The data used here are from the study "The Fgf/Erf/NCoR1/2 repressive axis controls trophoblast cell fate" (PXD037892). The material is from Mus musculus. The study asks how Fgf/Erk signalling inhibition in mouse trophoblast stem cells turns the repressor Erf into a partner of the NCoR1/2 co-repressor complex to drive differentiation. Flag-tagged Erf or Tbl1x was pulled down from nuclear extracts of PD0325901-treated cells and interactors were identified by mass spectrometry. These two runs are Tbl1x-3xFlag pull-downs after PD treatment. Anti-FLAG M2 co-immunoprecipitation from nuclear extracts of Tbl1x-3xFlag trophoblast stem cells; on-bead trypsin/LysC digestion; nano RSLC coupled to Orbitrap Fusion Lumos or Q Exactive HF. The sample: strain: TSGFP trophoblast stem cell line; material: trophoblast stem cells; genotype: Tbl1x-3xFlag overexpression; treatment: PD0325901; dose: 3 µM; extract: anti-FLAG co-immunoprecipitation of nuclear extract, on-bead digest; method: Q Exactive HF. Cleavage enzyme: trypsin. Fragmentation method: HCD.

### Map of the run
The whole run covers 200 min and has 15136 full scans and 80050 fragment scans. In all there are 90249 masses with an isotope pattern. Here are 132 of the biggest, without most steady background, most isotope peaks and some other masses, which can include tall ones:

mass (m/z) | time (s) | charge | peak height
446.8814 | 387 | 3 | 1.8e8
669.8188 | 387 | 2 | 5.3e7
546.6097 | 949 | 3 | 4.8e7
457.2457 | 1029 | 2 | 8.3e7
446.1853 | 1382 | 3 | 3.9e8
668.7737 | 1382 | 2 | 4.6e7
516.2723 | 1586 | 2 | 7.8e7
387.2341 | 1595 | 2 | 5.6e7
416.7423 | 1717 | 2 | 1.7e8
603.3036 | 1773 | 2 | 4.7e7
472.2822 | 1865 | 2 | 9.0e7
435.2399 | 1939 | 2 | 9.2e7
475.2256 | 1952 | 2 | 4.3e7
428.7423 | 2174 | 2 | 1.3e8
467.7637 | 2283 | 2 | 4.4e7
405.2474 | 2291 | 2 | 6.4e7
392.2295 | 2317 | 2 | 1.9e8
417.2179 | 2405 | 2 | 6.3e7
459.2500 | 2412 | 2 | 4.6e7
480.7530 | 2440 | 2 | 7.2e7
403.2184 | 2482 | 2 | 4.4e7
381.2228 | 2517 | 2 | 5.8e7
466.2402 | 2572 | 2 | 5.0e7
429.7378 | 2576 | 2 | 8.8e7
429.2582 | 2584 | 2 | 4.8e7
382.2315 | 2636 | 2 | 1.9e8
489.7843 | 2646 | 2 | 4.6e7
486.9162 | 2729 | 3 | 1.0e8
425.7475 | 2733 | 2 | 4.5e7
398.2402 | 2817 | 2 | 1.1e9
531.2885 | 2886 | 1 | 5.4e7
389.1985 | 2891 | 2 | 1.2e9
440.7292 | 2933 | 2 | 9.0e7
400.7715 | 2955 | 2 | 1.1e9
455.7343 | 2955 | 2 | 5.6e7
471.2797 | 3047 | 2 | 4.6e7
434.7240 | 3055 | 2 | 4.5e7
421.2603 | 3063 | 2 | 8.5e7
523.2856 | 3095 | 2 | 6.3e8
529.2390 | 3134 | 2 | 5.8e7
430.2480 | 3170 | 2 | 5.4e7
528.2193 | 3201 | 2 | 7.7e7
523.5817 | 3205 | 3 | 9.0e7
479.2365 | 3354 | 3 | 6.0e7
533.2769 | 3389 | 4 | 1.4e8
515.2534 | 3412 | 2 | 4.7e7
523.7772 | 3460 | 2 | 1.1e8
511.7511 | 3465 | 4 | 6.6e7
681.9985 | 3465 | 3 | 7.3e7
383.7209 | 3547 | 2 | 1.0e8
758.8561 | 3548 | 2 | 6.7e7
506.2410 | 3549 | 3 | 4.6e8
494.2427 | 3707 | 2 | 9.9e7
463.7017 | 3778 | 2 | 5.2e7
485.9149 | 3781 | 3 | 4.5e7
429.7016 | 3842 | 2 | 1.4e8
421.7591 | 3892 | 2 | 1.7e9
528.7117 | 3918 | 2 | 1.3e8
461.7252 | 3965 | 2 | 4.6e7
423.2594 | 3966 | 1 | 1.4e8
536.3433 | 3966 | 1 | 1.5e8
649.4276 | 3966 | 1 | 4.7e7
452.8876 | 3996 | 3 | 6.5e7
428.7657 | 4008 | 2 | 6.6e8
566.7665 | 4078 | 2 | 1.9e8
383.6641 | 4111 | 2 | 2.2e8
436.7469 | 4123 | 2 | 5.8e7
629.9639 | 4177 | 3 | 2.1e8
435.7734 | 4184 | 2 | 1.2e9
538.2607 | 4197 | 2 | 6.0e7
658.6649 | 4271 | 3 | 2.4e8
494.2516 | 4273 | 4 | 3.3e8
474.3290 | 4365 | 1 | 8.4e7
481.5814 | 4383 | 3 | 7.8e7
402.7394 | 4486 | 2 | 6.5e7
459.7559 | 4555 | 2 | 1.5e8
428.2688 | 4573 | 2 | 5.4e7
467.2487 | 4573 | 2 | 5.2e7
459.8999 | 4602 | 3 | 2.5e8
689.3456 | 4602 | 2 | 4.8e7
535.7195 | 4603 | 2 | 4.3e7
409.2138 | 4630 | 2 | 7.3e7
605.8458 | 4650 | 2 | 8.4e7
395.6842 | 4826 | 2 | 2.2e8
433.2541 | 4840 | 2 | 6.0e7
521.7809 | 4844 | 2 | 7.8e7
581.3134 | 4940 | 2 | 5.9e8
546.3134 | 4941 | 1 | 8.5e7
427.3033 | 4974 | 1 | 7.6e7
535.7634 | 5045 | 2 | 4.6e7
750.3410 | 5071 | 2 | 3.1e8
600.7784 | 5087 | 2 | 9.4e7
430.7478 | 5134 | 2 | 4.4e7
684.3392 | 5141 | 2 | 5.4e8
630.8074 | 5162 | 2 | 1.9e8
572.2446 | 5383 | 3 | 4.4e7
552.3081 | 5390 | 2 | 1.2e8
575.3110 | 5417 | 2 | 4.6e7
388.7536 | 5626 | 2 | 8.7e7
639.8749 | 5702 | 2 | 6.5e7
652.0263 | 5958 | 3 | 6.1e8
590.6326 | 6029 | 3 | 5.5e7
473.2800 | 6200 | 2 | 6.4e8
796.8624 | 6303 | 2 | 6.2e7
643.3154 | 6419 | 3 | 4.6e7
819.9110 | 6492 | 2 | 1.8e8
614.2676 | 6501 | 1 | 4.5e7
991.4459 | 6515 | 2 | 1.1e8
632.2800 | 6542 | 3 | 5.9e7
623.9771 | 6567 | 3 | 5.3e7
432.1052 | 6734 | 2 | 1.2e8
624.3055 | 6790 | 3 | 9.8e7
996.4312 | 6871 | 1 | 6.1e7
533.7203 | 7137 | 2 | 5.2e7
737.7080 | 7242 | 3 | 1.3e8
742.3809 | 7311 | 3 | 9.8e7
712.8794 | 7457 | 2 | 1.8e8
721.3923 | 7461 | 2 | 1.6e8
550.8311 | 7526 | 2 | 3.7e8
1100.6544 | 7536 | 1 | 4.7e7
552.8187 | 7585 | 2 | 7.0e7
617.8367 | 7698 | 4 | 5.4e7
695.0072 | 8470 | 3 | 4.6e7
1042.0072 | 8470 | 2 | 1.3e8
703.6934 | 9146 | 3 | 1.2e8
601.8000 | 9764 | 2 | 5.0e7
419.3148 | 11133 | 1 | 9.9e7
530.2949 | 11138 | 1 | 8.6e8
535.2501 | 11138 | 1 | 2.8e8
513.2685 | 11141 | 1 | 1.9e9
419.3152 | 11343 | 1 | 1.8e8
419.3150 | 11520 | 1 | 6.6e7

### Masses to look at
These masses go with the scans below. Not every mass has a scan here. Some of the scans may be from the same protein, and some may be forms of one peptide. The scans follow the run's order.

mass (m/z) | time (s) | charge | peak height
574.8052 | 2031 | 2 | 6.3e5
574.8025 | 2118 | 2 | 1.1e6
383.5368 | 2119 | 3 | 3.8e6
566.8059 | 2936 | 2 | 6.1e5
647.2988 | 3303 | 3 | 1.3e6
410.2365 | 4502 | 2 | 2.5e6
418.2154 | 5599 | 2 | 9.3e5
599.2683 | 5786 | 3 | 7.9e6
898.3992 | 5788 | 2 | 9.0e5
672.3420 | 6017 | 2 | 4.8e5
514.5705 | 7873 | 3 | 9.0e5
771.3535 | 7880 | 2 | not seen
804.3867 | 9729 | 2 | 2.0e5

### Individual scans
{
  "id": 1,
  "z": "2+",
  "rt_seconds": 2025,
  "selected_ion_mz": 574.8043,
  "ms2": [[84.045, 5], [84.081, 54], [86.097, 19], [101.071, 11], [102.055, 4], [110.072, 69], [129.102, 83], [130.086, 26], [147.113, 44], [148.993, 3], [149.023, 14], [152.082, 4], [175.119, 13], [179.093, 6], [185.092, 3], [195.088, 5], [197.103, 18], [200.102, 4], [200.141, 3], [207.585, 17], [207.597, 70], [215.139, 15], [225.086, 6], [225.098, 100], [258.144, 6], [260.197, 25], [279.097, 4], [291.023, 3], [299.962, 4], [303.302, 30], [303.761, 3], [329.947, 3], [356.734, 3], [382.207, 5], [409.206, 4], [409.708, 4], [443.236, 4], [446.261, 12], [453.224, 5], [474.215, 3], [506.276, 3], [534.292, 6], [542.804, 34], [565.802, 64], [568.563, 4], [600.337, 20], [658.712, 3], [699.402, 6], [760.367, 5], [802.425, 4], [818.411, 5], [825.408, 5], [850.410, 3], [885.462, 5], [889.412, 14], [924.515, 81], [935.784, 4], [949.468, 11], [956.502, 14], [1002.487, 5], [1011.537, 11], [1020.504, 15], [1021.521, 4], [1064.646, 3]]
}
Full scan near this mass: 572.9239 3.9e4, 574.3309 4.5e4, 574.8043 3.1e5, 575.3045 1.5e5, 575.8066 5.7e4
Interpreted peaks:
| m/z | ion |
|---|---|
| 84.045 | imm(E-H2O) |
| 84.081 | imm(K-NH3) |
| 86.097 | imm(L/I) |
| 102.055 | imm(E) |
| 129.102 | y1-H2O |
| 130.086 | y1-NH3 |
| 147.113 | y1 |
| 200.141 | b2 |
| 260.197 | y2 |
| 446.261 | y4 |
| 542.804 | p-CH4SO(2+) |
| 565.802 | p-H2O(2+) |
| 760.367 | b7 |
| 802.425 | y7 |
| 825.408 | b8-CH4SO |
| 885.462 | y8-CH4SO |
| 889.412 | b8 |
| 949.468 | y8 |
| 956.502 | y9-CH4SO |
| 1002.487 | b9 |
| 1020.504 | y9 |
Suggested sequence: KAM(+15.99)ENIGELK, 0.99
From: Probable ATP-dependent RNA helicase DDX46 (Ddx46, Q569Z5)

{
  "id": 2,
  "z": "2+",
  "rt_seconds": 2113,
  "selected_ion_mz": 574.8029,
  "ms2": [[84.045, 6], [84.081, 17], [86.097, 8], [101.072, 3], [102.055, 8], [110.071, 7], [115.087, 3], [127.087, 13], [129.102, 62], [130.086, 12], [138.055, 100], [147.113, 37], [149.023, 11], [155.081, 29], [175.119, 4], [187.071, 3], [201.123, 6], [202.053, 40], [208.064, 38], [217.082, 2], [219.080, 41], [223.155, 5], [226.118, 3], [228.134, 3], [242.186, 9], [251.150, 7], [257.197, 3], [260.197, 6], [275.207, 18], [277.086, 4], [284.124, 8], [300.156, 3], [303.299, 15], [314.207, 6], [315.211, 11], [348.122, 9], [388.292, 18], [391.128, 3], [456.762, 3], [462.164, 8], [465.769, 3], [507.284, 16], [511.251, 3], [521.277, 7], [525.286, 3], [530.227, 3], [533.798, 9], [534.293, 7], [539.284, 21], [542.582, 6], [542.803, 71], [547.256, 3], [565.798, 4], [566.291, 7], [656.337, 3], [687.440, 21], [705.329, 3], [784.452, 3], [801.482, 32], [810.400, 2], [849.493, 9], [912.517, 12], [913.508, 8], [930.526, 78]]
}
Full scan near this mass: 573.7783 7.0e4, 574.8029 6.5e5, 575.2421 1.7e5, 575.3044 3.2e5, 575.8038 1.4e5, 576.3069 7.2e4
Interpreted peaks:
| m/z | ion |
|---|---|
| 84.045 | imm(E-H2O) |
| 84.081 | imm(K-NH3) |
| 86.097 | imm(L/I) |
| 102.055 | imm(E) |
| 129.102 | y1-H2O |
| 130.086 | y1-NH3 |
| 147.113 | y1 |
| 155.081 | b2-CH4SO |
| 219.080 | b2 |
| 257.197 | y2-H2O |
| 275.207 | y2 |
| 284.124 | b3-CH4SO |
| 300.156 | int. IGE |
| 348.122 | b3 |
| 388.292 | y3 |
| 391.128 | int. M(+15.99)EN |
| 456.762 | y8-H2O(2+) |
| 462.164 | b4 |
| 465.769 | y8(2+) |
| 507.284 | y9-CH4SO(2+) |
| 511.251 | b5-CH4SO |
| 539.284 | y9(2+) |
| 542.803 | p-CH4SO(2+) |
| 565.798 | p-H2O(2+) |
| 566.291 | p-NH3(2+) |
| 687.440 | y6 |
| 784.452 | y7-NH3 |
| 801.482 | y7 |
| 810.400 | b8-CH4SO |
| 912.517 | y8-H2O |
| 930.526 | y8 |
Suggested sequence: AM(+15.99)ENIGELKK, 0.99
From: Probable ATP-dependent RNA helicase DDX46 (Ddx46, Q569Z5)

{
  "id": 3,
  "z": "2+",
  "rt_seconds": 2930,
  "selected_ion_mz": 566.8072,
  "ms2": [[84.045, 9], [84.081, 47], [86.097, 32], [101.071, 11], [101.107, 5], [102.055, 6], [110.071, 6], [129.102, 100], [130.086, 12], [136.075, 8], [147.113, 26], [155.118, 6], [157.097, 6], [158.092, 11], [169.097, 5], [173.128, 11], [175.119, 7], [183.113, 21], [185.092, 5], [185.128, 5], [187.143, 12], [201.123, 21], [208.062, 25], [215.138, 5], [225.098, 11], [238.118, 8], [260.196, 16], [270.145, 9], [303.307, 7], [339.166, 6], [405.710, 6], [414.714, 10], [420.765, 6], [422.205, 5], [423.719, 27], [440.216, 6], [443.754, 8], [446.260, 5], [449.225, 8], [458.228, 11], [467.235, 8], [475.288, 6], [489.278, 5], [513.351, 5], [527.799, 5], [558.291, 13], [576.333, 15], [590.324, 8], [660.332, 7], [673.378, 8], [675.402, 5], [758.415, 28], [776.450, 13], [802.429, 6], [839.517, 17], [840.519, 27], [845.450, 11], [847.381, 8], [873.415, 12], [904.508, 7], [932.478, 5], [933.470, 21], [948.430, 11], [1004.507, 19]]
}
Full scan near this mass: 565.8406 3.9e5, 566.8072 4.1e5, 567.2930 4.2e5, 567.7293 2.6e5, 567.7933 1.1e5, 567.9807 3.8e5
Compared with scan 1, this peptide measures about 15.99 Da lighter. Shared peaks include scan 1's y1, y2, y4 and y7. Moved by the same mass: that scan's b8 to 873.415, y8 to 933.470, y9 to 1004.507.
Interpreted peaks:
| m/z | ion |
|---|---|
| 84.045 | imm(E-H2O) |
| 84.081 | imm(K-NH3) |
| 86.097 | imm(L/I) |
| 101.107 | a1 |
| 102.055 | imm(E) |
| 129.102 | y1-H2O |
| 130.086 | y1-NH3 |
| 147.113 | y1 |
| 183.113 | b2-NH3 |
| 260.196 | y2 |
| 446.260 | y4 |
| 458.228 | y8-H2O(2+) |
| 467.235 | y8(2+) |
| 558.291 | p-NH3(2+) |
| 802.429 | y7 |
| 873.415 | b8 |
| 933.470 | y8 |
| 1004.507 | y9 |
Suggested sequence: KAMENIGELK, 0.99
From: Probable ATP-dependent RNA helicase DDX46 (Ddx46, Q569Z5)
Probably co-isolated: EVQTVTSIQK (2+), giving y4 475.288, y5 576.333, y6 675.402, y7 776.450, y8 904.508

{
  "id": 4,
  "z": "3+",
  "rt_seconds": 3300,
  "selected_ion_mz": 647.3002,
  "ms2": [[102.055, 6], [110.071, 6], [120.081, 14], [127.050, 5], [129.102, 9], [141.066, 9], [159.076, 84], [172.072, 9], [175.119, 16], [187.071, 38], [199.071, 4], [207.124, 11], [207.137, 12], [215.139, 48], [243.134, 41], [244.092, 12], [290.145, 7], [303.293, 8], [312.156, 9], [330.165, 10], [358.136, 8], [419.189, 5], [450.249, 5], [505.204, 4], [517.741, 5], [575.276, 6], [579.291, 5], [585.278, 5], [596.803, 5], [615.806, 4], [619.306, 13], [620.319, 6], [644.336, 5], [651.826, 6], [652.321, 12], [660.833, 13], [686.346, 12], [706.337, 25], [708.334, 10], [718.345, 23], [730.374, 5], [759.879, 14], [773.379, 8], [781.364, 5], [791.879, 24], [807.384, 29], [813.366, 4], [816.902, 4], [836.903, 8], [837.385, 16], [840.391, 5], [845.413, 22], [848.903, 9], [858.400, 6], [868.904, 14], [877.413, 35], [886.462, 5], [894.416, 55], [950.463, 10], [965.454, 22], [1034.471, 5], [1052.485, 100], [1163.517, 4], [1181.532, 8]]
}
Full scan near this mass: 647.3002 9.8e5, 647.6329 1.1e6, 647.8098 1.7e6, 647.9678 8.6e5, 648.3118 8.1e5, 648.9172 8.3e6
Interpreted peaks:
| m/z | ion |
|---|---|
| 102.055 | imm(E) |
| 120.081 | imm(F) |
| 129.102 | y1-H2O |
| 159.076 | a2 |
| 187.071 | b2 |
| 244.092 | b3 |
| 358.136 | b4 |
| 419.189 | y6(2+) |
| 450.249 | y3 |
| 505.204 | b5 |
| 579.291 | y4 |
| 585.278 | y14(3+) |
| 596.803 | y9(2+) |
| 644.336 | y5-CH4SO |
| 651.826 | y10-H2O(2+) |
| 652.321 | y10-NH3(2+) |
| 660.833 | y10(2+) |
| 686.346 | y11-CH4SO(2+) |
| 708.334 | y5 |
| 718.345 | y11(2+) |
| 759.879 | y12-CH4SO(2+) |
| 773.379 | y6-CH4SO |
| 791.879 | y12(2+) |
| 816.902 | y13-CH4SO(2+) |
| 837.385 | y6 |
| 840.391 | y13-NH3(2+) |
| 845.413 | y14-CH4SO(2+) |
| 848.903 | y13(2+) |
| 868.904 | y14-NH3(2+) |
| 877.413 | y14(2+) |
| 886.462 | y7-CH4SO |
| 950.463 | y7 |
Suggested sequence: DAGNFDQNKLEEEM(+15.99)RK, 0.99
From: Probable ATP-dependent RNA helicase DDX46 (Ddx46, Q569Z5)
Probably co-isolated: LESASTSSLEDR (2+), giving y1 175.119, b2 243.134, y2 290.145, b3 330.165, y5 619.306, y6 706.337, y7 807.384, y8 894.416, y9 965.454, y10 1052.485, y11 1181.532

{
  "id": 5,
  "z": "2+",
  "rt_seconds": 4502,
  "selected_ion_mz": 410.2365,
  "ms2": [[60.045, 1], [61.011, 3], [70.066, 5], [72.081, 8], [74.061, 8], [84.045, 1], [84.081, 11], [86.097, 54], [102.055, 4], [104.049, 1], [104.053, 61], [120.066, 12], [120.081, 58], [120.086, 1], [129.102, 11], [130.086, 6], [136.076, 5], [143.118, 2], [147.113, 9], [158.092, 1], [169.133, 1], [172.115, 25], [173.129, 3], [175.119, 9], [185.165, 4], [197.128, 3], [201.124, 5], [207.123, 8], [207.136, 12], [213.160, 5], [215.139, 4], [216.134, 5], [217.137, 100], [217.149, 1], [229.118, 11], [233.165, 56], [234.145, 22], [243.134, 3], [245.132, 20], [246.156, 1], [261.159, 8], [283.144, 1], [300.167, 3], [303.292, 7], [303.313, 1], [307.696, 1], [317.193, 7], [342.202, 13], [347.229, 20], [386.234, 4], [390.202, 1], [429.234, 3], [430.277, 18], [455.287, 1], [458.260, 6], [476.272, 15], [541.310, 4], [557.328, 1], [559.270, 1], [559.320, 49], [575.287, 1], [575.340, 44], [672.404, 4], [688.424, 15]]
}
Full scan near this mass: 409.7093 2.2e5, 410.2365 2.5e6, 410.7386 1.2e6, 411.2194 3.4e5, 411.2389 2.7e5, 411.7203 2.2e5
Interpreted peaks:
| m/z | ion |
|---|---|
| 60.045 | imm(S) |
| 72.081 | imm(V) |
| 84.045 | imm(E-H2O) |
| 84.081 | imm(K-NH3) |
| 86.097 | imm(L/I) |
| 102.055 | imm(E) |
| 104.053 | imm(M) |
| 129.102 | y1-H2O |
| 130.086 | y1-NH3 |
| 147.113 | y1 |
| 173.129 | int. LS-CO |
| 185.165 | int. LV-CO |
| 201.124 | int. LS |
| 213.160 | int. LV |
| 215.139 | int. EL-CO |
| 216.134 | y2-H2O |
| 217.137 | a2 |
| 229.118 | int. VE |
| 234.145 | y2 |
| 243.134 | int. EL |
| 245.132 | b2 |
| 342.202 | int. LVE |
| 347.229 | y3 |
| 429.234 | int. VELS |
| 455.287 | int. LVEL |
| 458.260 | y4-H2O |
| 476.272 | y4 |
| 557.328 | y5-H2O |
| 575.340 | y5 |
| 688.424 | y6 |
Suggested sequence: MLVELSK, 0.95
From: T-complex protein 1 subunit delta (Cct4, P80315)

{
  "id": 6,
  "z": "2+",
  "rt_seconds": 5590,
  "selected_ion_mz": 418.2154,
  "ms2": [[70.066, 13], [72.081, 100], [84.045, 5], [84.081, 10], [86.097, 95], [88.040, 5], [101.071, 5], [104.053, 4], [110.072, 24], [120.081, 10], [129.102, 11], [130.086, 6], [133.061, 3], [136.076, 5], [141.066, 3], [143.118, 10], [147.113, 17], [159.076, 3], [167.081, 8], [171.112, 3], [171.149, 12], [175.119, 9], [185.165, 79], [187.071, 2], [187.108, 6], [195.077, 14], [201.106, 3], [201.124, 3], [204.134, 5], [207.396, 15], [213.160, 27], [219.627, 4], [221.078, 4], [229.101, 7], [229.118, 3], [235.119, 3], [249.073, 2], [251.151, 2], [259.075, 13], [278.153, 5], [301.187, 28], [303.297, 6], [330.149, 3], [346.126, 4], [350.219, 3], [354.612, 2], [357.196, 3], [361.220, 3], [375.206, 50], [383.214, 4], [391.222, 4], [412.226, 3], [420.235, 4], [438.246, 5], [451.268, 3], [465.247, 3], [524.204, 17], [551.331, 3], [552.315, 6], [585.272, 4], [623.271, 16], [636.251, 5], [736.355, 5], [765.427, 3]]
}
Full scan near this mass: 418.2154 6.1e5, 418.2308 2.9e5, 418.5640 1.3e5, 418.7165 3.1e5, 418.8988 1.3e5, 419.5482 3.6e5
Interpreted peaks:
| m/z | ion |
|---|---|
| 70.066 | imm(P) |
| 72.081 | imm(V) |
| 84.081 | imm(K-NH3) |
| 86.097 | imm(L/I) |
| 104.053 | imm(M) |
| 129.102 | y1-H2O |
| 130.086 | y1-NH3 |
| 147.113 | y1 |
| 185.165 | a2 |
| 201.106 | int. PM-CO |
| 213.160 | b2 |
| 221.078 | int. VC(+45.99)-CO |
| 229.101 | int. PM |
| 249.073 | int. VC(+45.99) |
| 278.153 | y2 |
| 346.126 | int. VC(+45.99)P |
| 357.196 | y3-H2O |
| 375.206 | y3 |
| 524.204 | y4 |
| 623.271 | y5 |
| 736.355 | y6 |
Suggested sequence: VLVC(+45.99)PMK, 0.99
From: Retinoblastoma-binding protein 5 (Rbbp5, Q8BX09)
Probably co-isolated: QM(+15.99)VIDVLHPGK (3+), giving y2 204.134, y3 301.187, y4 438.246, y5 551.331, y7 765.427

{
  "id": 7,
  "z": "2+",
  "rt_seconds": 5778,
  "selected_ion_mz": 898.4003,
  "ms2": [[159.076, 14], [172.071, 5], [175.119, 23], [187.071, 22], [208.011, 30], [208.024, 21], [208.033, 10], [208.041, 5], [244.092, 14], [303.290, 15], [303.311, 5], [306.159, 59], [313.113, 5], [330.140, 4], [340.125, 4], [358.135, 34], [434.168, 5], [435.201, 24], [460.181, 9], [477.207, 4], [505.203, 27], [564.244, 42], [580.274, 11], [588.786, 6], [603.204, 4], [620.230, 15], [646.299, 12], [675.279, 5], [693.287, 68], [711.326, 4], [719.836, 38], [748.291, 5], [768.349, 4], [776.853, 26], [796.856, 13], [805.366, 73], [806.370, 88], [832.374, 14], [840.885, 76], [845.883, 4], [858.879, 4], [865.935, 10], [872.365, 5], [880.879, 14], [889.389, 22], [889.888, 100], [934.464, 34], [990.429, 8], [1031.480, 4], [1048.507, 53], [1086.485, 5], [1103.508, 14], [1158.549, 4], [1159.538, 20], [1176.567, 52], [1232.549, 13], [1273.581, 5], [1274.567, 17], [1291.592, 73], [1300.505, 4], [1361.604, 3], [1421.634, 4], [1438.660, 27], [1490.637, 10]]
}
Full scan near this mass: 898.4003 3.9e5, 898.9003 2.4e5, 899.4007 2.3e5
Against scan 4, the neutral mass is about 144.09 Da lighter. Recurring here: that scan's b2, b3, b4 and b5. Shifted by that mass: that scan's y3 to 306.159 (y2 here), y4 to 435.201 (y3 here), y5 to 564.244 (y4 here), y6 to 693.287 (y5 here), y7 to 806.370 (y6 here).
Interpreted peaks:
| m/z | ion |
|---|---|
| 159.076 | a2 |
| 172.071 | int. GN |
| 175.119 | y1 |
| 187.071 | b2 |
| 244.092 | b3 |
| 306.159 | y2 |
| 330.140 | a4 |
| 340.125 | b4-H2O |
| 358.135 | b4 |
| 434.168 | int. GNFD |
| 435.201 | y3 |
| 477.207 | a5 |
| 505.203 | b5 |
| 564.244 | y4 |
| 580.274 | y9-NH3(2+) |
| 588.786 | y9(2+) |
| 603.204 | b6-NH3 |
| 620.230 | b6 |
| 646.299 | y10(2+) |
| 675.279 | y5-H2O |
| 693.287 | y5 |
| 711.326 | y11-NH3(2+) |
| 719.836 | y11(2+) |
| 748.291 | b7 |
| 768.349 | y12-NH3(2+) |
| 776.853 | y12(2+) |
| 796.856 | y13-NH3(2+) |
| 805.366 | y13(2+) |
| 806.370 | y6 |
| 832.374 | y14-NH3(2+) |
| 840.885 | y14(2+) |
| 889.389 | p-H2O(2+) |
| 889.888 | p-NH3(2+) |
| 934.464 | y7 |
| 990.429 | b9 |
| 1031.480 | y8-NH3 |
| 1048.507 | y8 |
| 1086.485 | b10-NH3 |
| 1103.508 | b10 |
| 1158.549 | y9-H2O |
| 1159.538 | y9-NH3 |
| 1176.567 | y9 |
| 1232.549 | b11 |
| 1273.581 | y10-H2O |
| 1274.567 | y10-NH3 |
| 1291.592 | y10 |
| 1361.604 | b12 |
| 1421.634 | y11-NH3 |
| 1438.660 | y11 |
| 1490.637 | b13 |
Suggested sequence: DAGNFDQNKLEEEMR, 0.99
From: Probable ATP-dependent RNA helicase DDX46 (Ddx46, Q569Z5)

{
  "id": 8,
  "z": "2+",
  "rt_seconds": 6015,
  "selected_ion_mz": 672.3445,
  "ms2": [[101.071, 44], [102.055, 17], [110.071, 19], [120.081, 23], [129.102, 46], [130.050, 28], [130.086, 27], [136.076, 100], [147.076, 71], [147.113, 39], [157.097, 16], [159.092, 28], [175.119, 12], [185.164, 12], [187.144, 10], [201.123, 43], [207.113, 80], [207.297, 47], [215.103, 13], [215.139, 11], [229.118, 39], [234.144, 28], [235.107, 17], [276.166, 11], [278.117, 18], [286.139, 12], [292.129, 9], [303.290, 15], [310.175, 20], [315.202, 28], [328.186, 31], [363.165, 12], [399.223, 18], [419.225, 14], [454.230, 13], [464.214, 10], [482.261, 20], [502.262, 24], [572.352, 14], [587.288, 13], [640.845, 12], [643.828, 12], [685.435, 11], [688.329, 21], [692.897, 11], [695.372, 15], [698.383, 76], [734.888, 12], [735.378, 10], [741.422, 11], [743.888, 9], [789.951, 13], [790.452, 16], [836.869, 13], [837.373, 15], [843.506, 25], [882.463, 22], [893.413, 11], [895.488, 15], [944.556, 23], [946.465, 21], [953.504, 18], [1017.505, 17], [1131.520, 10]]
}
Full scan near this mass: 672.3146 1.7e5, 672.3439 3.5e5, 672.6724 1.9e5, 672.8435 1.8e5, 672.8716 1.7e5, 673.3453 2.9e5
Interpreted peaks:
| m/z | ion |
|---|---|
| 101.071 | imm(Q) |
| 102.055 | imm(E) |
| 129.102 | a2 |
| 130.086 | y1-NH3 |
| 136.076 | imm(Y) |
| 147.113 | y1 |
| 157.097 | b2 |
| 234.144 | y2 |
| 286.139 | b3 |
| 419.225 | y4 |
| 695.372 | y6 |
| 790.452 | y7-H2O |
| 895.488 | y8 |
Suggested sequence: VGEYSLYIGQSK, 0.99
From: Serum amyloid P-component (Apcs, P12246)

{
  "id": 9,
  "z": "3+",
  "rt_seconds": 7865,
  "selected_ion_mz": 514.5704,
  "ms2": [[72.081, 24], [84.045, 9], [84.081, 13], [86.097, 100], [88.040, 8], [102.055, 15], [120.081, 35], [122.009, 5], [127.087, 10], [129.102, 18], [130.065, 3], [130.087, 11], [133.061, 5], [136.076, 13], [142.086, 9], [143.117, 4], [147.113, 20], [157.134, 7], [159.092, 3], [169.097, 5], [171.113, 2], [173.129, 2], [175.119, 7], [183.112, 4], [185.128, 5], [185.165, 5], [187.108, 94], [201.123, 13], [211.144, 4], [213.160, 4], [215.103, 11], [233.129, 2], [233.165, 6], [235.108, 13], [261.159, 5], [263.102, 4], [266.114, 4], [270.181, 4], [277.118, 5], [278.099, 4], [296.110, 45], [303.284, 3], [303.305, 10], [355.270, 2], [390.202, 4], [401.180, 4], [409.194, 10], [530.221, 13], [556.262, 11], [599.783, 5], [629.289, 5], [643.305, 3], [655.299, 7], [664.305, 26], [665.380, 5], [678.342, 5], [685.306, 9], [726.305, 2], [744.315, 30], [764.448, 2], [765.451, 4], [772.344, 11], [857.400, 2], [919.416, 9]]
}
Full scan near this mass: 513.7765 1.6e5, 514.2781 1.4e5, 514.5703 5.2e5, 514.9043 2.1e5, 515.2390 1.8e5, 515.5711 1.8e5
Interpreted peaks:
| m/z | ion |
|---|---|
| 72.081 | imm(V) |
| 84.045 | imm(E-H2O) |
| 84.081 | imm(K-NH3) |
| 86.097 | imm(L/I) |
| 88.040 | a1 |
| 102.055 | imm(E) |
| 120.081 | imm(F) |
| 129.102 | y1-H2O |
| 130.087 | y1-NH3 |
| 147.113 | y1 |
| 187.108 | a2 |
| 215.103 | b2 |
| 233.165 | int. FI-CO |
| 261.159 | int. FI |
| 277.118 | int. EF |
| 278.099 | y2-H2O |
| 296.110 | y2 |
| 390.202 | int. IEF |
| 401.180 | int. RED |
| 409.194 | y3 |
| 530.221 | int. ERED |
| 556.262 | y4 |
| 599.783 | y9(2+) |
| 629.289 | b5 |
| 655.299 | y10-H2O(2+) |
| 664.305 | y10(2+) |
| 685.306 | y5 |
| 726.305 | b6-H2O |
| 744.315 | b6 |
| 857.400 | b7 |
Suggested sequence: DVEREDIEFIC(+45.99)K, 0.99
From: T-complex protein 1 subunit delta (Cct4, P80315)

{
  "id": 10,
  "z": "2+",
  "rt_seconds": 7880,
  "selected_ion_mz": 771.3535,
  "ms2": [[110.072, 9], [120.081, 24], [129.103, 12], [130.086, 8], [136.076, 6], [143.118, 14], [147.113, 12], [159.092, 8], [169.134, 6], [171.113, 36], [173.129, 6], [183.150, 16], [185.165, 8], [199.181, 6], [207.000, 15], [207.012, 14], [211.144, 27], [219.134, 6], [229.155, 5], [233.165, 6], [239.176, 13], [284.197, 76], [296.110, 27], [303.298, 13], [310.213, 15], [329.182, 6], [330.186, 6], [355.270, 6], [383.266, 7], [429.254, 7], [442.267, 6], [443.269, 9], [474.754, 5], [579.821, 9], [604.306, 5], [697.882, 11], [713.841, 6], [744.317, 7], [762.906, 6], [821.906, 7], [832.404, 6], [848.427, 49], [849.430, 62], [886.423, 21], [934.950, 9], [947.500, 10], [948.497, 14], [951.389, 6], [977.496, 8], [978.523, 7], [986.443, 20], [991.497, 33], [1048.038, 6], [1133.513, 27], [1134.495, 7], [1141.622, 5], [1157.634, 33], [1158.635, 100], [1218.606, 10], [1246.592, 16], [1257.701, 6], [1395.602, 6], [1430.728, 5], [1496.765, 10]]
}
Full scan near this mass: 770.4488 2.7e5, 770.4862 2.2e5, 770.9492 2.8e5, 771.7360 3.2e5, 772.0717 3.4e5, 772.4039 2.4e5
The same neutral mass as scan 9, at another charge and at about the same time. The peaks in common include scan 9's b6, y1 and y2.
Interpreted peaks:
| m/z | ion |
|---|---|
| 120.081 | imm(F) |
| 129.103 | y1-H2O |
| 130.086 | y1-NH3 |
| 147.113 | y1 |
| 296.110 | y2 |
| 713.841 | y11(2+) |
| 744.317 | b6 |
| 986.443 | b8 |
| 1133.513 | b9 |
| 1218.606 | a10 |
| 1246.592 | b10 |
| 1395.602 | b11 |
Suggested sequence: DVEREDIEFIC(+45.99)K, 0.99
From: T-complex protein 1 subunit delta (Cct4, P80315)

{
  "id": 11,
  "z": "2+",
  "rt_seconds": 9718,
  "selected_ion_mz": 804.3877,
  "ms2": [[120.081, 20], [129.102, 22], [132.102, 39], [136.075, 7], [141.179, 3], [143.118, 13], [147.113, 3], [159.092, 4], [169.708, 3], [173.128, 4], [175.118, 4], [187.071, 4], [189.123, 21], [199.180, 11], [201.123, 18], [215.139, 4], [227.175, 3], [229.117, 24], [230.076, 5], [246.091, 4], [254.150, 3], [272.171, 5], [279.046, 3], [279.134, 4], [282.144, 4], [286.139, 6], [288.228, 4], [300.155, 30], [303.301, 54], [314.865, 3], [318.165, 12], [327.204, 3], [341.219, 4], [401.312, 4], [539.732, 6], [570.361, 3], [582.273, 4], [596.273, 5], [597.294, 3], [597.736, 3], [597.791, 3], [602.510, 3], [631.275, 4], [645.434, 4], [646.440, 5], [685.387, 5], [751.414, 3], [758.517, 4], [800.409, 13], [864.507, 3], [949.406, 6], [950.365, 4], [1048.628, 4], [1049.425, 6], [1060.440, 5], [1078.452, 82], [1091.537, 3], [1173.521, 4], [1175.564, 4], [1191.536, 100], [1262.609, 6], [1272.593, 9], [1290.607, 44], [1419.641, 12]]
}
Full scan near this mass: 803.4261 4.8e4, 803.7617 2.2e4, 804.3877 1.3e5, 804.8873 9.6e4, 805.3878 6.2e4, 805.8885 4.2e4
Interpreted peaks:
| m/z | ion |
|---|---|
| 132.102 | y1 |
| 187.071 | int. EG |
| 189.123 | y2 |
| 201.123 | int. ID-CO |
| 215.139 | int. TI |
| 229.117 | int. ID |
| 279.046 | int. C(+45.99)E |
| 286.139 | int. VEG |
| 300.155 | y3-H2O |
| 318.165 | y3 |
| 539.732 | b10(2+) |
| 570.361 | b6 |
| 596.273 | b11(2+) |
| 685.387 | b7 |
| 800.409 | b8 |
| 949.406 | b9 |
| 1060.440 | b10-H2O |
| 1078.452 | b10 |
| 1173.521 | b11-H2O |
| 1191.536 | b11 |
| 1262.609 | a12 |
| 1272.593 | b12-H2O |
| 1290.607 | b12 |
| 1419.641 | b13 |
Suggested sequence: KLGGTIDDC(+45.99)ELVEGL, 0.99
From: T-complex protein 1 subunit delta (Cct4, P80315)

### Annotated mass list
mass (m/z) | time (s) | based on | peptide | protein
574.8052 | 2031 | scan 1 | KAM(+15.99)ENIGELK | Ddx46
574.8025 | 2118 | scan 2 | AM(+15.99)ENIGELKK | Ddx46
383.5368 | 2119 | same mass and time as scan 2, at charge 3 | AM(+15.99)ENIGELKK | Ddx46
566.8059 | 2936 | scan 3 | KAMENIGELK | Ddx46
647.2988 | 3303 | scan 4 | DAGNFDQNKLEEEM(+15.99)RK | Ddx46
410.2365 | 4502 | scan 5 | MLVELSK | Cct4
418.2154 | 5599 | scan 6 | VLVC(+45.99)PMK | Rbbp5
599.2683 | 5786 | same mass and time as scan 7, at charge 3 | DAGNFDQNKLEEEMR | Ddx46
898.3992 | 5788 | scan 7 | DAGNFDQNKLEEEMR | Ddx46
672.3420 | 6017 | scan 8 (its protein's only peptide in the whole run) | VGEYSLYIGQSK | Apcs (rests on one peptide)
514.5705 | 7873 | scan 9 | DVEREDIEFIC(+45.99)K | Cct4
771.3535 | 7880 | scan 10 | DVEREDIEFIC(+45.99)K | Cct4
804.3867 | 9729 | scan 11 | KLGGTIDDC(+45.99)ELVEGL | Cct4

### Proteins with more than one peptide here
- Scans 1, 2, 3, 4 and 7: 4 peptides of Probable ATP-dependent RNA helicase DDX46 (Ddx46, Q569Z5). These scans cover residues 147-162 and 177-187 of its 1032 residues.
- Scans 5, 9, 10 and 11: 3 peptides of T-complex protein 1 subunit delta (Cct4, P80315). These scans cover residues 90-96, 213-227 and 327-338 of its 539 residues.